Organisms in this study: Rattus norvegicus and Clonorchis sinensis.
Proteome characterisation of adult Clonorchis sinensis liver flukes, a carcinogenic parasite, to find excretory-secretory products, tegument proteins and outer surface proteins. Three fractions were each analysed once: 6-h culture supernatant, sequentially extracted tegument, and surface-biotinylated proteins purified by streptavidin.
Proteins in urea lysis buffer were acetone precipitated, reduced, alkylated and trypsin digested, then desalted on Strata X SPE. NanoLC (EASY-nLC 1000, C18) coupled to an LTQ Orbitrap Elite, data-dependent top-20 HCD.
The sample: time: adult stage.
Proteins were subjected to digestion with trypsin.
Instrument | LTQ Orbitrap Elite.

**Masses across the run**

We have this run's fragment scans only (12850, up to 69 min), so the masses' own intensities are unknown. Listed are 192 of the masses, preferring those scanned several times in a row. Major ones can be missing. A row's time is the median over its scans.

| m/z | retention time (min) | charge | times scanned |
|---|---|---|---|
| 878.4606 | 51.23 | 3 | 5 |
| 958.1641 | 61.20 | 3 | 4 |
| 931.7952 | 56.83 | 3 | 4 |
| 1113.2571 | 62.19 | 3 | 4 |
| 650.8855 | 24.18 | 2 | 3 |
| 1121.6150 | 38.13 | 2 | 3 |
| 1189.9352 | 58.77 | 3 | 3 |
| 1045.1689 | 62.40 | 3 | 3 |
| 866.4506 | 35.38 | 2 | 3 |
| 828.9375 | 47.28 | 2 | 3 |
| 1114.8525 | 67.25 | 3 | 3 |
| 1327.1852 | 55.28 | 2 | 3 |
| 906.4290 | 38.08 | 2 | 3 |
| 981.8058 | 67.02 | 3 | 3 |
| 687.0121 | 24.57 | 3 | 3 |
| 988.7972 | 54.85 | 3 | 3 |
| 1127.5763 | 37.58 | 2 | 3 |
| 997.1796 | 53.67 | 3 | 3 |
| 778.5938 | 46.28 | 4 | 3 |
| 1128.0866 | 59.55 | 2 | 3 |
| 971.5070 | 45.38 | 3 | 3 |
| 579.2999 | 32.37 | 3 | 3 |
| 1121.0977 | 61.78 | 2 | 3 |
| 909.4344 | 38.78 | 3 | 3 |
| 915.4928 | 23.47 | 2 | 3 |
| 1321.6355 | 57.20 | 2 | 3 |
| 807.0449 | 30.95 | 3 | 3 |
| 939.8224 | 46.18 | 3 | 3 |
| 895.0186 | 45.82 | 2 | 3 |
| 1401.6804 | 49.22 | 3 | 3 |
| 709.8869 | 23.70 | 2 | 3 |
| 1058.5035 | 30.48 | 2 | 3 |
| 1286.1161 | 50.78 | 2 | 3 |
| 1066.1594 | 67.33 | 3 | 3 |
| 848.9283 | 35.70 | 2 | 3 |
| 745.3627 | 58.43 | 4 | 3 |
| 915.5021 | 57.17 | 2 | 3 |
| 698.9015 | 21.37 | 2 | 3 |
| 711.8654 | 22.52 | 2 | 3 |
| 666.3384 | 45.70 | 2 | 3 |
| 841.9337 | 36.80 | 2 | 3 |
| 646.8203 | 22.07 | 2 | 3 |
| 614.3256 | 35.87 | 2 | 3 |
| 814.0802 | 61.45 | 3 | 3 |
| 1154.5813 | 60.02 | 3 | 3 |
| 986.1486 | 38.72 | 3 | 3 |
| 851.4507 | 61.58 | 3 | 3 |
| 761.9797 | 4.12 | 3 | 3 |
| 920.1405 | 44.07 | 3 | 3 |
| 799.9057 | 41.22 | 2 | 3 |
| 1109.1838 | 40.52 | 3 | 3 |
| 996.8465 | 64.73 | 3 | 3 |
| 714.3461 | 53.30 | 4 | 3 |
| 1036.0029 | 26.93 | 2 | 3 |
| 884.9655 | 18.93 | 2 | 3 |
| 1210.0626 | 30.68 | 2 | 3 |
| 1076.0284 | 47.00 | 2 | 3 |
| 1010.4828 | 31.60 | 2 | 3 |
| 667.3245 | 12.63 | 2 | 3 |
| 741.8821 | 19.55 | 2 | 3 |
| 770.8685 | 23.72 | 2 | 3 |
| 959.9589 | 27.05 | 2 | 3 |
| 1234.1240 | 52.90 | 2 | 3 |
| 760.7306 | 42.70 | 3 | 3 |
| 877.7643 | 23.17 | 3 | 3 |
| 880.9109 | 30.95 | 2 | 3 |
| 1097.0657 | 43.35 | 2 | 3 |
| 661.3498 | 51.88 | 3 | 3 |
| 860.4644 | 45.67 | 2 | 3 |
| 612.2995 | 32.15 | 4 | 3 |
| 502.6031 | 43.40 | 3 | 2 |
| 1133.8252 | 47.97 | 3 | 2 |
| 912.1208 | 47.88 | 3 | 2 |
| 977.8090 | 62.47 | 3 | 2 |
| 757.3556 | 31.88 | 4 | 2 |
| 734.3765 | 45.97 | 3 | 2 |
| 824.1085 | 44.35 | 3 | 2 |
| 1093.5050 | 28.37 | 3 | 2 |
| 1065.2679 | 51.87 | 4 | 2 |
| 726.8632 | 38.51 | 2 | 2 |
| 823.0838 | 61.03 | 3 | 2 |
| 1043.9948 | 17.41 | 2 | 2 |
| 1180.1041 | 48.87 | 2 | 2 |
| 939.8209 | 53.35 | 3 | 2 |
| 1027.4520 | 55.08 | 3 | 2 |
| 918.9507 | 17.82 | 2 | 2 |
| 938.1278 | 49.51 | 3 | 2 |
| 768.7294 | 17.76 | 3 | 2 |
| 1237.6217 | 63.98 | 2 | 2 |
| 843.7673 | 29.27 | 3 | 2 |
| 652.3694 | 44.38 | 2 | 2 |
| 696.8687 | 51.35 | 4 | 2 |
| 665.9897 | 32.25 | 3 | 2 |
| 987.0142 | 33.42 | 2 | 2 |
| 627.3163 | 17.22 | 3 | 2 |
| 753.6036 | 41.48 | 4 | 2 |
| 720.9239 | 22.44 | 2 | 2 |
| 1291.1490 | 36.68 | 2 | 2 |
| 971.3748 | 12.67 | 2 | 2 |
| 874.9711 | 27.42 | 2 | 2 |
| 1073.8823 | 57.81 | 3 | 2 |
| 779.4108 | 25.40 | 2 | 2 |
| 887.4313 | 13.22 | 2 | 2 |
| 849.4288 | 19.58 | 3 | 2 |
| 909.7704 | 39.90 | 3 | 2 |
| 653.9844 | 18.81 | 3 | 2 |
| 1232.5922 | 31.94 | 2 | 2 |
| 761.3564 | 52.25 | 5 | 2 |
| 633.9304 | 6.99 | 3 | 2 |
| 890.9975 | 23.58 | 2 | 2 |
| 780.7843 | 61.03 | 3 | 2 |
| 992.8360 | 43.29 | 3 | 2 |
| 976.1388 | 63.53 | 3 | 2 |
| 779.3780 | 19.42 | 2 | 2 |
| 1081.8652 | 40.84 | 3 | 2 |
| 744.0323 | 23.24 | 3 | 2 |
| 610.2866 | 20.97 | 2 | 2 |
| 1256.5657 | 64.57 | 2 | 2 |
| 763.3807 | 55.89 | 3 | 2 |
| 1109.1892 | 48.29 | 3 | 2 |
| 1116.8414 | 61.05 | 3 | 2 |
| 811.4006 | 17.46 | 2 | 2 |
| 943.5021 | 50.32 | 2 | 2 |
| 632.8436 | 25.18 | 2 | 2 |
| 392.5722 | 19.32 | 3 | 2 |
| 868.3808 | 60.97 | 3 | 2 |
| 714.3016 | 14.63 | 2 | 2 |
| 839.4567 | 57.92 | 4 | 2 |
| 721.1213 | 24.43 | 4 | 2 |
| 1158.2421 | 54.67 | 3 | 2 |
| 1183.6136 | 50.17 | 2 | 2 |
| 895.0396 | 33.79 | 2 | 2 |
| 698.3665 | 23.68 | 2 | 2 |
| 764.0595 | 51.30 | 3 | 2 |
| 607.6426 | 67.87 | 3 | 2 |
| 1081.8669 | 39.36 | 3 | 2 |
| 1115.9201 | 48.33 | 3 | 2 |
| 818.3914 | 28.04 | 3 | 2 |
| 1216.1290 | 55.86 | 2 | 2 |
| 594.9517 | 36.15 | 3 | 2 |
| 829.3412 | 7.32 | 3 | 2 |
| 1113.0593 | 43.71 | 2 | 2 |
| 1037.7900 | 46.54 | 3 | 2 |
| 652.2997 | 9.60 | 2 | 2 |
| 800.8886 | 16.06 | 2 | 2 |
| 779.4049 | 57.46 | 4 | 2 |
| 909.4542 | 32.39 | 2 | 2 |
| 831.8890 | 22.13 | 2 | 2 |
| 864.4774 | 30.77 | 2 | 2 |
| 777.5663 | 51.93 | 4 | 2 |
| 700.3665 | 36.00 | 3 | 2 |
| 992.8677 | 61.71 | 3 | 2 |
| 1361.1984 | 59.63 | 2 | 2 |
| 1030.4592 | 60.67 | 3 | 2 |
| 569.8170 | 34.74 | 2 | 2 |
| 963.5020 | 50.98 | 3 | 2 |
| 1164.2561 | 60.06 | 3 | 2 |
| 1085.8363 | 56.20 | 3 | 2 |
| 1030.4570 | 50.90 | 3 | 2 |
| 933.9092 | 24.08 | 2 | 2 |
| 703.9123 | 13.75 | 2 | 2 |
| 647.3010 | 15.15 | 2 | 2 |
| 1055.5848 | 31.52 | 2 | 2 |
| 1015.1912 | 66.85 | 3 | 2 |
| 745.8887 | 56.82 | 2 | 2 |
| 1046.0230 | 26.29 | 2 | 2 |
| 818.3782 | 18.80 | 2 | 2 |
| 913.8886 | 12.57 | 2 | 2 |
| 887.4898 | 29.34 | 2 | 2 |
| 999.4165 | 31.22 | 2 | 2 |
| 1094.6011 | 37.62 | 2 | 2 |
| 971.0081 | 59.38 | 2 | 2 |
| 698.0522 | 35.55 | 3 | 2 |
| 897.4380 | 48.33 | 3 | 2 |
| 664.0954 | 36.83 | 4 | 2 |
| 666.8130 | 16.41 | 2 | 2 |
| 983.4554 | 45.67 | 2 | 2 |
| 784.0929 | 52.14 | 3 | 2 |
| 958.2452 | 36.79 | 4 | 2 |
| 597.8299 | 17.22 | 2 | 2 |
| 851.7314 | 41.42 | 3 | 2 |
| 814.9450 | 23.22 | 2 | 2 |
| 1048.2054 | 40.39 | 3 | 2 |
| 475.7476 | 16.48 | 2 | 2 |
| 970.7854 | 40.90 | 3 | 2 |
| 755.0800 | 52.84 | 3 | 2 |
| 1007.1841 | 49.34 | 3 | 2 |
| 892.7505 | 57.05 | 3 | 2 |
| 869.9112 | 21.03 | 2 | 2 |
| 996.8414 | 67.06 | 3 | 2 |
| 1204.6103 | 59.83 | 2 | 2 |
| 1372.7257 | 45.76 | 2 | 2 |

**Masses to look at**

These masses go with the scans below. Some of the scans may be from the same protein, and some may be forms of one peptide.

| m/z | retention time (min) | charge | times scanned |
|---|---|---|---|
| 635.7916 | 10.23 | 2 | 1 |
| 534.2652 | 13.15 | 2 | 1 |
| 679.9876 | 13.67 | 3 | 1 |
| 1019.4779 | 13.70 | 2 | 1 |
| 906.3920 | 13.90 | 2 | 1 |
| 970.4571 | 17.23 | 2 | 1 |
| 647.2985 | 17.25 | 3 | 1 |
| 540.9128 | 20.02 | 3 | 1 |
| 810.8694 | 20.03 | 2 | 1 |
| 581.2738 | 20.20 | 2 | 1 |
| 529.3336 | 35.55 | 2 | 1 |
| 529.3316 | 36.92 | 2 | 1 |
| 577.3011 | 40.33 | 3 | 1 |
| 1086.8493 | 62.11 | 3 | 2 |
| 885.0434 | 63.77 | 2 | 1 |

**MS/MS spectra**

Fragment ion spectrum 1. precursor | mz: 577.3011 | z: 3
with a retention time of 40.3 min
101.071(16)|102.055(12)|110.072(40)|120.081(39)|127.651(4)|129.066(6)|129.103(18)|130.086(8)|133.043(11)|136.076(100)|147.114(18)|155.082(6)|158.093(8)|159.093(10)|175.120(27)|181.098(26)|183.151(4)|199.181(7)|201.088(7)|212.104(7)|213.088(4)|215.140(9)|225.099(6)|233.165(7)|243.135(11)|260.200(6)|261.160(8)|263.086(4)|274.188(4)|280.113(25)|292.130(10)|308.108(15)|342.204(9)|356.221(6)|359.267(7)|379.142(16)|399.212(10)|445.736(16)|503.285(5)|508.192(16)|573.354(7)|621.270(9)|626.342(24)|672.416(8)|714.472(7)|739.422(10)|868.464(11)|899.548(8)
Rank 1: C[+57.0215]FAEIIQELGGISHR
How sure: secure
Annotation:
175.120	y1
399.212	y3
626.342	y6
739.422	y7
868.464	y8
308.108	b2
379.142	b3
508.192	b4
621.270	b5
158.093	y1-NH3
133.043	a1
280.113	a2
201.088	internal-AE
215.140	internal-EI-CO
225.099	internal-SH
243.135	internal-EI
356.221	internal-EII
101.071	Imm-Q
102.055	Imm-E
110.072	Imm-H
120.081	Imm-F

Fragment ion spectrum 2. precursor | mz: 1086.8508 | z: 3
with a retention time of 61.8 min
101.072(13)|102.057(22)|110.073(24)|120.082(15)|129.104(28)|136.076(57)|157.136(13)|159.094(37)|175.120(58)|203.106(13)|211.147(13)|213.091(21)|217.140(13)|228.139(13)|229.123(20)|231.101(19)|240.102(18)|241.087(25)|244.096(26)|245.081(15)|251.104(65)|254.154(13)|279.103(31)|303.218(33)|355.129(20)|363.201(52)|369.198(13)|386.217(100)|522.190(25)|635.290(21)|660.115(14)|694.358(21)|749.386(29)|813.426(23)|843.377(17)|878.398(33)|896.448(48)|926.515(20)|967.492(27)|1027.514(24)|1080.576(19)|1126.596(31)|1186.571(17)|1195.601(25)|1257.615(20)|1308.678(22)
Rank 1: DYENLKDPLTEEEQDMLDLAFGLTDTSR
How sure: probable
Annotation:
175.120	y1
363.201	y3
749.386	y7
896.448	y8
967.492	y9
1080.576	y10
1195.601	y11
1308.678	y12
279.103	b2
522.190	b4
878.398	b7
231.101	y4-NH3(2+)
251.104	a2
211.147	internal-PL
244.096	internal-EN
101.072	Imm-Q
102.057	Imm-E
120.082	Imm-F
136.076	Imm-Y

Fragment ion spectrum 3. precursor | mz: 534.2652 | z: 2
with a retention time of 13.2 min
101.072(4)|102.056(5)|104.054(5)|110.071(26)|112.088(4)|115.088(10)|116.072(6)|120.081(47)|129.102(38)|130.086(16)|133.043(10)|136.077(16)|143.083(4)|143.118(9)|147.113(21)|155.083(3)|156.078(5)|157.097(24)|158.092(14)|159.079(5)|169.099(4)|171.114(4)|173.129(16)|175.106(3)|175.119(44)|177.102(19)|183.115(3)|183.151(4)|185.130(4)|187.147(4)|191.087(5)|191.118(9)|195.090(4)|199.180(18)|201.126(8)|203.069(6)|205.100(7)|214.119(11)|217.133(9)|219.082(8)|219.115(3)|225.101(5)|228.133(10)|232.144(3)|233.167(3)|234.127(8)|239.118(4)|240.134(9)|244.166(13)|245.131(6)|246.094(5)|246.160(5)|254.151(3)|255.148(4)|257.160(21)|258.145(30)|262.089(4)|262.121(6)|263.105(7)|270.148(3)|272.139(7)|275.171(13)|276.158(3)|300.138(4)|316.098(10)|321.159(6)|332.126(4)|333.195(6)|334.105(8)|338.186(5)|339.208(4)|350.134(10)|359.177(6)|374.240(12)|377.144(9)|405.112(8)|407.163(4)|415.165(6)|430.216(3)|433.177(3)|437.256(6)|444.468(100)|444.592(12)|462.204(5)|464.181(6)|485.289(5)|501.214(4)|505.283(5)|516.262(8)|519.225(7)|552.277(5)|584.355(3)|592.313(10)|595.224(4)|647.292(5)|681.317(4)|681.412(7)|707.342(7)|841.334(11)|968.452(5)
Rank 1: VGGFDSMVQK
How sure: secure
Annotation:
147.113	y1
275.171	y2
374.240	y3
505.283	y4
592.313	y5
707.342	y6
968.452	y9
157.097	b2
214.119	b3
130.086	y1-NH3
257.160	y2-H2O
258.145	y2-NH3
129.102	a2
262.121	internal-GGF
316.098	internal-DSM-H2O
332.126	internal-FDS-H2O
334.105	internal-DSM
350.134	internal-FDS
359.177	internal-MVQ
377.144	internal-GGFD
433.177	internal-DSMV
101.072	Imm-Q
104.054	Imm-M
120.081	Imm-F

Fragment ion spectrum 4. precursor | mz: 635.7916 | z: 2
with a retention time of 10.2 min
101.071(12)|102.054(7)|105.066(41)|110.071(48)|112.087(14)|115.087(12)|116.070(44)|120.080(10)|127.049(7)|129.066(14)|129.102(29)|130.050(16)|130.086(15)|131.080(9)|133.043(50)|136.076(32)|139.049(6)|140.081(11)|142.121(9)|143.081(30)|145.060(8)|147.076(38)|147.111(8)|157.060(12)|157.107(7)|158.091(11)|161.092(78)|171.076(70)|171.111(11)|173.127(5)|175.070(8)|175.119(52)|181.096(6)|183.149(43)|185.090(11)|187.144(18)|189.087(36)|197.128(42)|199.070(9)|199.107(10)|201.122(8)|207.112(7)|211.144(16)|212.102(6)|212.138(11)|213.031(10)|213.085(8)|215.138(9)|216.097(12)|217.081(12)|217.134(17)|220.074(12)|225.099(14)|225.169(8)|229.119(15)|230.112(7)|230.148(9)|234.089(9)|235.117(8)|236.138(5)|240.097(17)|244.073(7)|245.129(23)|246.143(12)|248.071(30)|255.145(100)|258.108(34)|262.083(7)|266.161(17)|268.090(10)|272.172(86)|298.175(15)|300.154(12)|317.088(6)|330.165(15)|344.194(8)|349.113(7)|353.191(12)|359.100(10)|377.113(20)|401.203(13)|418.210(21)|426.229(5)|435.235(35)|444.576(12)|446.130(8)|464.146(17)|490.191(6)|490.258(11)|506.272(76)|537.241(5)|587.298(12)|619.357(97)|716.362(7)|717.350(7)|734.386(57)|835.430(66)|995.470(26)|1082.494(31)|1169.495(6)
Rank 1: TSSC[+57.0215]TDIAYPR
How sure: secure
Annotation:
175.119	y1
272.172	y2
435.235	y3
506.272	y4
619.357	y5
734.386	y6
835.430	y7
995.470	y8
1082.494	y9
189.087	b2
157.107	y1-H2O
158.091	y1-NH3
255.145	y2-NH3
418.210	y3-NH3
717.350	y6-NH3
171.076	b2-H2O
258.108	b3-H2O
161.092	a2
147.076	internal-SS-CO
157.060	internal-SS-H2O
175.070	internal-SS
199.070	internal-TD-H2O
201.122	internal-DI-CO
217.081	internal-TD
220.074	internal-SC[+57.0215]-CO
229.119	internal-DI
248.071	internal-SC[+57.0215]
300.154	internal-DIA
330.165	internal-TDI
359.100	internal-C[+57.0215]TD-H2O
377.113	internal-C[+57.0215]TD
401.203	internal-TDIA
464.146	internal-SC[+57.0215]TD
112.087	Imm-R-NH3
133.043	Imm-C(cam)
136.076	Imm-Y

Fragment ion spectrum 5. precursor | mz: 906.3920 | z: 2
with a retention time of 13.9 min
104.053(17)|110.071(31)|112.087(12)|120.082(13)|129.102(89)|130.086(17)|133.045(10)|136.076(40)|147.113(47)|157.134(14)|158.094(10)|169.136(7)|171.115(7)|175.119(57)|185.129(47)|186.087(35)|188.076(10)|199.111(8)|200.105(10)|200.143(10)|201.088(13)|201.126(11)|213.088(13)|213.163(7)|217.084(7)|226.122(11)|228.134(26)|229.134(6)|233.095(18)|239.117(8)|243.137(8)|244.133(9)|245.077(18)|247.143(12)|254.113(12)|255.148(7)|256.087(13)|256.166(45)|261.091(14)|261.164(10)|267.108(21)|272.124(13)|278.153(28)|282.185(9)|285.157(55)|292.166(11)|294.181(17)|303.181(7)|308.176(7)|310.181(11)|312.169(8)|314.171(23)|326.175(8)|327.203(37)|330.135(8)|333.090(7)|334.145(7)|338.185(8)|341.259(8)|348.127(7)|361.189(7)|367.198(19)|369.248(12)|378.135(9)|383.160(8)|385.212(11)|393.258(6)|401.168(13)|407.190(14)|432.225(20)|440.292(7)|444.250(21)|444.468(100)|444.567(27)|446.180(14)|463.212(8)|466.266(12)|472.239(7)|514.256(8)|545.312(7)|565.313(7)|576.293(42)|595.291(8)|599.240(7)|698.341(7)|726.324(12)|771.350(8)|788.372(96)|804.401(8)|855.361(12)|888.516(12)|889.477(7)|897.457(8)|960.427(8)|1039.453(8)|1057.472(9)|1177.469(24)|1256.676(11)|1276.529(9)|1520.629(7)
Rank 1: YKDEVGC[+57.0215]GDPDIC[+57.0215]QR
How sure: probable
Annotation:
175.119	y1
303.181	y2
463.212	y3
576.293	y4
788.372	y6
960.427	y8
1177.469	y10
1276.529	y11
1520.629	y13
292.166	b2
407.190	b3
158.094	y1-NH3
446.180	y3-NH3
771.350	y6-NH3
401.168	internal-DEVG
472.239	internal-KDEV
112.087	Imm-R-NH3
133.045	Imm-C(cam)
136.076	Imm-Y

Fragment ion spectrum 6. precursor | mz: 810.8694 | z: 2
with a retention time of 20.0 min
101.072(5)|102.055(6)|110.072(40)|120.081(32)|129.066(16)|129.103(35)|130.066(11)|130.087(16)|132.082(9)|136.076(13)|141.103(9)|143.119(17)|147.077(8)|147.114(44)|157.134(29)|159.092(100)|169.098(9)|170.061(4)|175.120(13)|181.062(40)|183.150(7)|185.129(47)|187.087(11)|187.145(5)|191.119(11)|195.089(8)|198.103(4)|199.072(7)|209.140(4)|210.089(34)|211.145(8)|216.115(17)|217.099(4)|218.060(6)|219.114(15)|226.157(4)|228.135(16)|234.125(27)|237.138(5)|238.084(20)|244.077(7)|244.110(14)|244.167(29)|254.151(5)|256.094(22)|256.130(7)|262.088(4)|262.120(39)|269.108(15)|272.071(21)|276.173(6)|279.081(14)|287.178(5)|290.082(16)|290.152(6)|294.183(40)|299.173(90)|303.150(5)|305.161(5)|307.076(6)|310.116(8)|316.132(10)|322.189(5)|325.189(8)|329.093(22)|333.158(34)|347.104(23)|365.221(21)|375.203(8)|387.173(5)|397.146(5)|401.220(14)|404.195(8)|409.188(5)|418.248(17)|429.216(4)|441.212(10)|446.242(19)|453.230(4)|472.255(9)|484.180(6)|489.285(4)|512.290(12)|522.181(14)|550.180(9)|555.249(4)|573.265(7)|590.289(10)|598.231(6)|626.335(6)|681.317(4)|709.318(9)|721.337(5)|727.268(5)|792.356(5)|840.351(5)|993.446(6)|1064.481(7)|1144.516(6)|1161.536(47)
Rank 1: EC[+57.0215]GIPASNAMHMFR
How sure: secure
Annotation:
175.120	y1
322.189	y2
453.230	y3
590.289	y4
721.337	y5
993.446	y8
1064.481	y9
1161.536	y10
290.082	b2
347.104	b3
305.161	y2-NH3
573.265	y4-NH3
1144.516	y10-NH3
272.071	b2-H2O
329.093	b3-H2O
102.055	a1
262.088	a2
110.072	Imm-H
120.081	Imm-F

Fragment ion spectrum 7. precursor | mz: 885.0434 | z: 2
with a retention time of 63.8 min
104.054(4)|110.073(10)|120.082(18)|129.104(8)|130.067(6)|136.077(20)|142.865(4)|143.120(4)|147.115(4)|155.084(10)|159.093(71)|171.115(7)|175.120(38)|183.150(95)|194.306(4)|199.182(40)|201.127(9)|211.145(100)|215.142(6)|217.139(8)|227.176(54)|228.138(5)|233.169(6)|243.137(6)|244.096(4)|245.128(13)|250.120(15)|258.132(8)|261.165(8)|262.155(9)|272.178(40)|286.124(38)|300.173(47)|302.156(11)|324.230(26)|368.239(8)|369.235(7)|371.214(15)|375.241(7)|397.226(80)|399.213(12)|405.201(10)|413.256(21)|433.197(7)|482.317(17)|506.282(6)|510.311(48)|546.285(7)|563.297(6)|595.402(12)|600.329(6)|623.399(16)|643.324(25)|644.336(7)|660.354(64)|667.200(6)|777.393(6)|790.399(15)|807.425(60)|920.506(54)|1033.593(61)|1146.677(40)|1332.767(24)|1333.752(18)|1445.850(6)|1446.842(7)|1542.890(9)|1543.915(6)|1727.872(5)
Rank 1: LLPLWLLIFPGMISR
How sure: secure
Annotation:
175.120	y1
262.155	y2
375.241	y3
506.282	y4
563.297	y5
660.354	y6
807.425	y7
920.506	y8
1033.593	y9
1146.677	y10
1332.767	y11
1445.850	y12
1542.890	y13
227.176	b2
324.230	b3
623.399	b5
245.128	y2-NH3
546.285	y5-NH3
643.324	y6-NH3
790.399	y7-NH3
199.182	a2
595.402	a5
155.084	internal-PG
183.150	internal-LP-CO
201.127	internal-IS
211.145	internal-LP
272.178	internal-LW-CO
286.124	internal-PGM
300.173	internal-LW
302.156	internal-GMI
397.226	internal-PLW
413.256	internal-LWL
433.197	internal-FPGM
510.311	internal-LPLW
104.054	Imm-M
120.082	Imm-F
159.093	Imm-W
1446.842	y12+i

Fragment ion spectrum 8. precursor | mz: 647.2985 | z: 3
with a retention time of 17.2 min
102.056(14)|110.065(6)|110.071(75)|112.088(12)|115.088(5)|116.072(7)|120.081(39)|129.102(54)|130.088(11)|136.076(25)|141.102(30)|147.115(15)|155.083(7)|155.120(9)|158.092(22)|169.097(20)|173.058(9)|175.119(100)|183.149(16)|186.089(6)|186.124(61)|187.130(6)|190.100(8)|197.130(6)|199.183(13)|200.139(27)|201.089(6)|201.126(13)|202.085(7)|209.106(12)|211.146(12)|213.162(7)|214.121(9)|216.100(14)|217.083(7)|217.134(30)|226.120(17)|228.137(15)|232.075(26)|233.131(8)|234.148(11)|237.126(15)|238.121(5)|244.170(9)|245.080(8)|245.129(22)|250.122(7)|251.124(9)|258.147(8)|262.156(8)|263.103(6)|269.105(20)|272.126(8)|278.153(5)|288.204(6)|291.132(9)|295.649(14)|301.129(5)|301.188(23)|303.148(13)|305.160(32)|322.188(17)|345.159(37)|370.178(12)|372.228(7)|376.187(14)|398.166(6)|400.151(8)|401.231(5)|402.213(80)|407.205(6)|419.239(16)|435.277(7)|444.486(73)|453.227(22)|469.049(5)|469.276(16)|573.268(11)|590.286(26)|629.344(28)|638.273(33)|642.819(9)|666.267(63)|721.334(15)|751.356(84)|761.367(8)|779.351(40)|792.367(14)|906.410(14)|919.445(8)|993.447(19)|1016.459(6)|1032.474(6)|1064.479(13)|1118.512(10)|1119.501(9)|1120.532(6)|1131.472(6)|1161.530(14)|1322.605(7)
Compared with scan 6, the neutral mass is about 319.15 Da heavier. The peaks in common include scan 6's y1, y2, y3, y4, y5, y8, y9 and y10. Moved by the same mass: that scan's b3 to 666.267 (b5 here).
Rank 1: YREC[+57.0215]GIPASNAMHMFR
How sure: secure
Annotation:
175.119	y1
322.188	y2
453.227	y3
590.286	y4
295.649	y4(2+)
721.334	y5
792.367	y6
906.410	y7
993.447	y8
1064.479	y9
1161.530	y10
666.267	b5
779.351	b6
158.092	y1-NH3
305.160	y2-NH3
573.268	y4-NH3
303.148	b2-NH3
1016.459	b9-H2O
638.273	a5
751.356	a6
102.056	Imm-E
110.071	Imm-H
112.088	Imm-R-NH3
120.081	Imm-F
136.076	Imm-Y

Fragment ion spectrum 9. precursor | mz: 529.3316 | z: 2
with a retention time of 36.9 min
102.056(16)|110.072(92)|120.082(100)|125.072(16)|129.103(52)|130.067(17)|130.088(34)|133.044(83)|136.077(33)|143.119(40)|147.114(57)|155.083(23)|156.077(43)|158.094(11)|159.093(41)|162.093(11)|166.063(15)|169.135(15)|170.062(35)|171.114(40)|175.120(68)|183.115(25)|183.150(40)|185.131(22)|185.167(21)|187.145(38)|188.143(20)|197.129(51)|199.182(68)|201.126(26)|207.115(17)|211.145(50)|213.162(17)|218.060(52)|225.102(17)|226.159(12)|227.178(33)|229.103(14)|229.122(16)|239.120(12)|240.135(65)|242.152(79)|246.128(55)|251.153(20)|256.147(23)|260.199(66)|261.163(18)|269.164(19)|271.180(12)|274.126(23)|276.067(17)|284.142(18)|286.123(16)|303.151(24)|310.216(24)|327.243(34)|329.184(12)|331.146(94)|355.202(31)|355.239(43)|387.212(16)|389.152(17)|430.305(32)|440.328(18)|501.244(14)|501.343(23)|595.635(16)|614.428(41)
Rank 1: LGC[+57.0215]LLAGLLK
How sure: secure
Annotation:
147.114	y1
260.199	y2
430.305	y4
501.343	y5
614.428	y6
171.114	b2
331.146	b3
129.103	y1-H2O
130.088	y1-NH3
143.119	a2
303.151	a3
133.044	Imm-C(cam)

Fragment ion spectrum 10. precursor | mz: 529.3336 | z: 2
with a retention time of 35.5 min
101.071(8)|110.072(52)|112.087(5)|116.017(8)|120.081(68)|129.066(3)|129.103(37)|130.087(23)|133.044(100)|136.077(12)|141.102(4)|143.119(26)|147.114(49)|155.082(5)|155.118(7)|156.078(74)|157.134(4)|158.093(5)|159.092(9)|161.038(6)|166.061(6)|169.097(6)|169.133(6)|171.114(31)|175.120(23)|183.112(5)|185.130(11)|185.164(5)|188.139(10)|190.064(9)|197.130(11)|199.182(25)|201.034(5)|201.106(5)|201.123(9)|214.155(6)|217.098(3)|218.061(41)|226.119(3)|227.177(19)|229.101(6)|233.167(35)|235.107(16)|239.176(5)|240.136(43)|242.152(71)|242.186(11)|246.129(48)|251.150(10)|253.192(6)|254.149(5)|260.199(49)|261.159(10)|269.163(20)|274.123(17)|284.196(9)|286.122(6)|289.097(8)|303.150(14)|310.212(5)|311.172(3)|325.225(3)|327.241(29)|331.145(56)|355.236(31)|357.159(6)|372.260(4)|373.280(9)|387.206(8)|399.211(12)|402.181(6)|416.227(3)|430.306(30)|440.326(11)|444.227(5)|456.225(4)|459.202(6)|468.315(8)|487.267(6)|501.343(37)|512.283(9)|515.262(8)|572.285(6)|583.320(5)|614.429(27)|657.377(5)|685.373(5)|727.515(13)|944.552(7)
Same precursor as scan 9. Shared peaks include that scan's b2, b3, y1, y2, y4, y5 and y6.
Rank 1: LGC[+57.0215]LLAGLLK
How sure: secure
Annotation:
147.114	y1
260.199	y2
373.280	y3
430.306	y4
501.343	y5
614.429	y6
727.515	y7
944.552	y9
171.114	b2
331.145	b3
444.227	b4
685.373	b7
129.103	y1-H2O
130.087	y1-NH3
242.186	y2-H2O
143.119	a2
303.150	a3
657.377	a7
242.152	internal-LAG
355.236	internal-LLAG
387.206	internal-C[+57.0215]LL
133.044	Imm-C(cam)

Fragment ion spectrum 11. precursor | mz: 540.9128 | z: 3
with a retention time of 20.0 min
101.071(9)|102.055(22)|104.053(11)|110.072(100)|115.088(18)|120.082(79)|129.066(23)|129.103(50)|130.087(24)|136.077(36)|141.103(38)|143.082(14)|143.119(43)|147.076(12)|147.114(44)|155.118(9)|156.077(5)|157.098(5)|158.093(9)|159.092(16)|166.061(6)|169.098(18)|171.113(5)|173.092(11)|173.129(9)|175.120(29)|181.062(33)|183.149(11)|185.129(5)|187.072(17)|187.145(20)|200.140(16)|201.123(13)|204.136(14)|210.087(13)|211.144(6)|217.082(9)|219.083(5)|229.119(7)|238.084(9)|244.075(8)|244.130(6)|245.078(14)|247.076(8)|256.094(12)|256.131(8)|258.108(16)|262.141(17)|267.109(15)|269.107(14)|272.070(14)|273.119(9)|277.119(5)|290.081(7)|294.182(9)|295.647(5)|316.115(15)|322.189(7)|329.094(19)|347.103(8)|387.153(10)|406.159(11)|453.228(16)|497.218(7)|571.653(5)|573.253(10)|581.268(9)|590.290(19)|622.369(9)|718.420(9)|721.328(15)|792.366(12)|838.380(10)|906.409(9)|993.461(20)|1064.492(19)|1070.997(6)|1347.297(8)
The same neutral mass as scan 6, at another charge and at about the same time. Recurring here: scan 6's b2, b3, y1, y2, y3, y4, y5 and y9.
Rank 1: EC[+57.0215]GIPASNAMHMFR
How sure: secure
Annotation:
175.120	y1
322.189	y2
453.228	y3
590.290	y4
295.647	y4(2+)
721.328	y5
792.366	y6
906.409	y7
497.218	y8(2+)
1064.492	y9
581.268	y10(2+)
290.081	b2
347.103	b3
158.093	y1-NH3
573.253	y4-NH3
272.070	b2-H2O
329.094	b3-H2O
102.055	a1
256.131	internal-PAS
273.119	internal-ASN
104.053	Imm-M
110.072	Imm-H
120.082	Imm-F

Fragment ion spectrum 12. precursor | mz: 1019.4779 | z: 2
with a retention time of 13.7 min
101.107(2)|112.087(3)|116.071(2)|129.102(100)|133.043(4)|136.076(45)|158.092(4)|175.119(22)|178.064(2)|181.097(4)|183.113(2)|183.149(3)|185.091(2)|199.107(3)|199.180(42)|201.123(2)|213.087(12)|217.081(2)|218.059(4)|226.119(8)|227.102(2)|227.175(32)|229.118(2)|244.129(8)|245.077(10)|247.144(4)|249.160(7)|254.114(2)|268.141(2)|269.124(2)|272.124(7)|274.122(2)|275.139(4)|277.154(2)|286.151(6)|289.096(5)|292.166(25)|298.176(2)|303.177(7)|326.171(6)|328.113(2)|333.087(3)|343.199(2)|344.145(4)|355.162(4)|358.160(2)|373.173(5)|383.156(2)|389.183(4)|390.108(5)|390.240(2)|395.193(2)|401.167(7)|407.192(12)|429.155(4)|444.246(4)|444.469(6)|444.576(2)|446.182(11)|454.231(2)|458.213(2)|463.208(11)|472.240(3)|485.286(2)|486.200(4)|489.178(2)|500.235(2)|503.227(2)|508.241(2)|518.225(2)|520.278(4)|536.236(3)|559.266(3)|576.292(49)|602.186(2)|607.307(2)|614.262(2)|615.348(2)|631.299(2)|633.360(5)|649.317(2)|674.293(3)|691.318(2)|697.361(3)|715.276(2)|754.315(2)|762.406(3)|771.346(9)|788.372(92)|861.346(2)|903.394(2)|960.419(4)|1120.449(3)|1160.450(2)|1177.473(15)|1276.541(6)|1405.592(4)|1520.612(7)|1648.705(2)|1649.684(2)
Against scan 5, the neutral mass is about 226.17 Da heavier. Shared peaks include scan 5's y2, y3, y4, y6, y8, y10, y11 and y13. Moved by the same mass: scan 5's b3 to 633.360 (b5 here).
Rank 1: ILYKDEVGC[+57.0215]GDPDIC[+57.0215]QR
How sure: secure
Annotation:
175.119	y1
303.177	y2
463.208	y3
576.292	y4
691.318	y5
788.372	y6
903.394	y7
960.419	y8
1120.449	y9
1177.473	y10
1276.541	y11
1405.592	y12
1520.612	y13
1648.705	y14
227.175	b2
390.240	b3
633.360	b5
762.406	b6
158.092	y1-NH3
286.151	y2-NH3
446.182	y3-NH3
559.266	y4-NH3
674.293	y5-NH3
771.346	y6-NH3
1160.450	y10-NH3
615.348	b5-H2O
199.180	a2
185.091	internal-DP-CO
201.123	internal-EV-CO
213.087	internal-DP
217.081	internal-DE-CO
218.059	internal-GC[+57.0215]
229.118	internal-EV
244.129	internal-KD
245.077	internal-DE
249.160	internal-LY-CO
274.122	internal-IC[+57.0215]
277.154	internal-LY
289.096	internal-C[+57.0215]Q
292.166	internal-YK
326.171	internal-PDI
328.113	internal-DPD
333.087	internal-C[+57.0215]GD
344.145	internal-DEV
355.162	internal-KDE-H2O
373.173	internal-KDE
390.108	internal-GC[+57.0215]GD
401.167	internal-DEVG
407.192	internal-YKD
472.240	internal-KDEV
486.200	internal-PDIC[+57.0215]
520.278	internal-LYKD
536.236	internal-YKDE
614.262	internal-PDIC[+57.0215]Q
101.107	Imm-K
112.087	Imm-R-NH3
133.043	Imm-C(cam)
136.076	Imm-Y

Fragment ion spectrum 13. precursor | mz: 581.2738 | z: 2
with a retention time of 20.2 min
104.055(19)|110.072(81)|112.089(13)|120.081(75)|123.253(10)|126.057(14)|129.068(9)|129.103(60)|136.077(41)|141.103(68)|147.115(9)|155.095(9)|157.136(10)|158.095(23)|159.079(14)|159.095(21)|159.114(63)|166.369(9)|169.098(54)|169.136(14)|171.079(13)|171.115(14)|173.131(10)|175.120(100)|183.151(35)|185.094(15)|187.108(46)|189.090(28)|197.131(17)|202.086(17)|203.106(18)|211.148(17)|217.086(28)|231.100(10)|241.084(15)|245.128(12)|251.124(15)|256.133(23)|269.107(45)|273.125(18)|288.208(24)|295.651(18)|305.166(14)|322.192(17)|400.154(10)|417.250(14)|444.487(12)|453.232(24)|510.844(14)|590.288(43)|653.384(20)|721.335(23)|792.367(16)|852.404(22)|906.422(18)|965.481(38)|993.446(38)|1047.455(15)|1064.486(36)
Compared with scan 11, the neutral mass is about 459.18 Da lighter. The peaks in common include that scan's y1, y2, y3, y4, y5, y6, y7 and y9.
Rank 1: PASNAMHMFR
How sure: secure
Annotation:
175.120	y1
322.192	y2
453.232	y3
590.288	y4
721.335	y5
792.367	y6
906.422	y7
993.446	y8
1064.486	y9
169.098	b2
256.133	b3
158.095	y1-NH3
305.166	y2-NH3
1047.455	y9-NH3
141.103	a2
159.079	internal-AS
202.086	internal-SN
269.107	internal-MH
400.154	internal-MHM
104.055	Imm-M
110.072	Imm-H
112.089	Imm-R-NH3
120.081	Imm-F

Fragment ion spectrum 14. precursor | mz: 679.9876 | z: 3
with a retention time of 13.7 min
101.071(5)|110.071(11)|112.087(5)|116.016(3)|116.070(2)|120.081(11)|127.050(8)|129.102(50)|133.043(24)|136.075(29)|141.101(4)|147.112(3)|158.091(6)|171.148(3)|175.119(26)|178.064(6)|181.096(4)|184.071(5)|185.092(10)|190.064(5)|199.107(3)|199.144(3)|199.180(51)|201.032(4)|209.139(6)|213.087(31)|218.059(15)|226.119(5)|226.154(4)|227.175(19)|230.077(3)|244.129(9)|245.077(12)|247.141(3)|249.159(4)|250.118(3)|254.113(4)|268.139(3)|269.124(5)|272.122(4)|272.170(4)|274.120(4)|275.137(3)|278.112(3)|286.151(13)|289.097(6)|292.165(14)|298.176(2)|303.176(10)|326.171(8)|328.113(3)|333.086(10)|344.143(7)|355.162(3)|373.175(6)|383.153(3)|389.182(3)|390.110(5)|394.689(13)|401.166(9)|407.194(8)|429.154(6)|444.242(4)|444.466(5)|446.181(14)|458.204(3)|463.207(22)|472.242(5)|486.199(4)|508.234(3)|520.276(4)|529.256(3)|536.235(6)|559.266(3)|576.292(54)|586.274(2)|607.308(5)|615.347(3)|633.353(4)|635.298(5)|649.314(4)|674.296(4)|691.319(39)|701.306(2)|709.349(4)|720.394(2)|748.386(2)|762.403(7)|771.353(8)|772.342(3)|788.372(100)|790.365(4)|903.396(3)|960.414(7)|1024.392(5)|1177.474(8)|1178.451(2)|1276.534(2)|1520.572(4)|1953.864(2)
The same neutral mass as scan 12, in a different charge state and at about the same time. Shared peaks include scan 12's y3, y4, y5, y6, y7, y8, y10 and y11.
Rank 1: ILYKDEVGC[+57.0215]GDPDIC[+57.0215]QR
How sure: secure
Annotation:
175.119	y1
303.176	y2
463.207	y3
576.292	y4
691.319	y5
788.372	y6
394.689	y6(2+)
903.396	y7
960.414	y8
1177.474	y10
1276.534	y11
227.175	b2
762.403	b6
158.091	y1-NH3
286.151	y2-NH3
446.181	y3-NH3
559.266	y4-NH3
615.347	b5-H2O
199.180	a2
185.092	internal-DP-CO
190.064	internal-GC[+57.0215]-CO
213.087	internal-DP
218.059	internal-GC[+57.0215]
244.129	internal-KD
245.077	internal-DE
274.120	internal-IC[+57.0215]
289.097	internal-C[+57.0215]Q
292.165	internal-YK
326.171	internal-PDI
328.113	internal-DPD
333.086	internal-C[+57.0215]GD
344.143	internal-DEV
390.110	internal-GC[+57.0215]GD
401.166	internal-DEVG
407.194	internal-YKD
472.242	internal-KDEV
486.199	internal-PDIC[+57.0215]
520.276	internal-LYKD
536.235	internal-YKDE
101.071	Imm-Q
112.087	Imm-R-NH3
133.043	Imm-C(cam)
136.075	Imm-Y

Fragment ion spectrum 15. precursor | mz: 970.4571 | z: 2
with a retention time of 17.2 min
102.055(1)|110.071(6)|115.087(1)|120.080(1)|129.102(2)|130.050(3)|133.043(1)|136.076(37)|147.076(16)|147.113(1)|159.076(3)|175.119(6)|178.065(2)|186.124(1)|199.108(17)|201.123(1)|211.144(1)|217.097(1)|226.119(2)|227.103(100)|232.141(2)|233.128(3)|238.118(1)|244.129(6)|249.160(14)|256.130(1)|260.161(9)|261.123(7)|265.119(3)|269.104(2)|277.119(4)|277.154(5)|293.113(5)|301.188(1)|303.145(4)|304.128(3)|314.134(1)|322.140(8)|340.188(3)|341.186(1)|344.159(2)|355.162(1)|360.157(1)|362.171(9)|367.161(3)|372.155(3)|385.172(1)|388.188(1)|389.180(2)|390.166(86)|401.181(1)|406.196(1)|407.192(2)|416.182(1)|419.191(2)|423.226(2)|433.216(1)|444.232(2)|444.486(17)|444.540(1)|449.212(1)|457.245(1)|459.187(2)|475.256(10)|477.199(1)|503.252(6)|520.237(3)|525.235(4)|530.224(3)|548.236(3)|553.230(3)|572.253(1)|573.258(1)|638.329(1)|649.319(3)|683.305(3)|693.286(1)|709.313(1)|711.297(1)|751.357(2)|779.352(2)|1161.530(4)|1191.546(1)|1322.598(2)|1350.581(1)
The same neutral mass as scan 8, in a different charge state and at about the same time. Shared peaks include scan 8's b6, y1 and y10.
Rank 1: YREC[+57.0215]GIPASNAMHMFR
How sure: probable
Annotation:
175.119	y1
1161.530	y10
449.212	b3
779.352	b6
1350.581	b12
573.258	y4-NH3
303.145	b2-NH3
751.357	a6
1322.598	a12
102.055	Imm-E
110.071	Imm-H
120.080	Imm-F
133.043	Imm-C(cam)
136.076	Imm-Y

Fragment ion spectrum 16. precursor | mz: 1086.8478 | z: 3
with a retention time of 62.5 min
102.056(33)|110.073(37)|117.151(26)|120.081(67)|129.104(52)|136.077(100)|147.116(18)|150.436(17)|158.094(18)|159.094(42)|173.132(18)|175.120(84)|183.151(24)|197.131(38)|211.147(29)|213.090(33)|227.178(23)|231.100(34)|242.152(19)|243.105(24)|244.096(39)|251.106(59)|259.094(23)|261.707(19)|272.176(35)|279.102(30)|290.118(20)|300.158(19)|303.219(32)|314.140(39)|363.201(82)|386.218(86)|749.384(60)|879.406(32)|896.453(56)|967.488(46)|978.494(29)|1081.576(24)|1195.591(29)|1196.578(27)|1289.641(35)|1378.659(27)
The same precursor as scan 2. The peaks in common include scan 2's b2, y1, y3, y7, y8, y9 and y11.
Rank 1: DYENLKDPLTEEEQDMLDLAFGLTDTSR
How sure: probable
Annotation:
175.120	y1
363.201	y3
749.384	y7
896.453	y8
967.488	y9
1195.591	y11
279.102	b2
158.094	y1-NH3
251.106	a2
183.151	internal-PL-CO
211.147	internal-PL
213.090	internal-DP
231.100	internal-TE
244.096	internal-EN
259.094	internal-EE
300.158	internal-DLA
102.056	Imm-E
120.081	Imm-F
136.077	Imm-Y

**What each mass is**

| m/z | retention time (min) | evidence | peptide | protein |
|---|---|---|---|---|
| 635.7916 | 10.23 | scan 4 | TSSC[+57.0215]TDIAYPR | Sodium/glucose cotransporter 4 (A0A8T1M823) |
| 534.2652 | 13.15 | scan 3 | VGGFDSMVQK | Sodium/glucose cotransporter 4 (A0A8T1M823) |
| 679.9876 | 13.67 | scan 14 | ILYKDEVGC[+57.0215]GDPDIC[+57.0215]QR | Sodium/glucose cotransporter 4 (A0A8T1M823) |
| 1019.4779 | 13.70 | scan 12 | ILYKDEVGC[+57.0215]GDPDIC[+57.0215]QR | Sodium/glucose cotransporter 4 (A0A8T1M823) |
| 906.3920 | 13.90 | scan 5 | YKDEVGC[+57.0215]GDPDIC[+57.0215]QR | Sodium/glucose cotransporter 4 (A0A8T1M823) |
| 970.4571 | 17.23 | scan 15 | YREC[+57.0215]GIPASNAMHMFR | Sodium/glucose cotransporter 4 (A0A8T1M823) |
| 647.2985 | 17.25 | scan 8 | YREC[+57.0215]GIPASNAMHMFR | Sodium/glucose cotransporter 4 (A0A8T1M823) |
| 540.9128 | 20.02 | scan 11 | EC[+57.0215]GIPASNAMHMFR | Sodium/glucose cotransporter 4 (A0A8T1M823) |
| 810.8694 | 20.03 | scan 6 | EC[+57.0215]GIPASNAMHMFR | Sodium/glucose cotransporter 4 (A0A8T1M823) |
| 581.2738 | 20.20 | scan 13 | PASNAMHMFR | Sodium/glucose cotransporter 4 (A0A8T1M823) |
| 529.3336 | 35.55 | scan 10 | LGC[+57.0215]LLAGLLK | Sodium/glucose cotransporter 4 (A0A8T1M823) |
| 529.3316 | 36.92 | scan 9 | LGC[+57.0215]LLAGLLK | Sodium/glucose cotransporter 4 (A0A8T1M823) |
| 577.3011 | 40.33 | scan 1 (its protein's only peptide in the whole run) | C[+57.0215]FAEIIQELGGISHR | Putative cys1 protein (G7YFI6) (rests on one peptide) |
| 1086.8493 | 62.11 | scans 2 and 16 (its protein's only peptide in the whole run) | DYENLKDPLTEEEQDMLDLAFGLTDTSR | Adrenodoxin, mitochondrial (A0A419Q4Q2) (rests on one peptide) |
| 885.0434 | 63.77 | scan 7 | LLPLWLLIFPGMISR | Sodium/glucose cotransporter 4 (A0A8T1M823) |

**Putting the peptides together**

- Scans 3, 4, 5, 6, 7, 8, 9, 10, 11, 12, 13, 14 and 15: 9 peptides of Sodium/glucose cotransporter 4 (CSKR_113533, A0A8T1M823). These scans cover residues 209-218, 255-270, 315-356 and 361-371 of its 678 residues.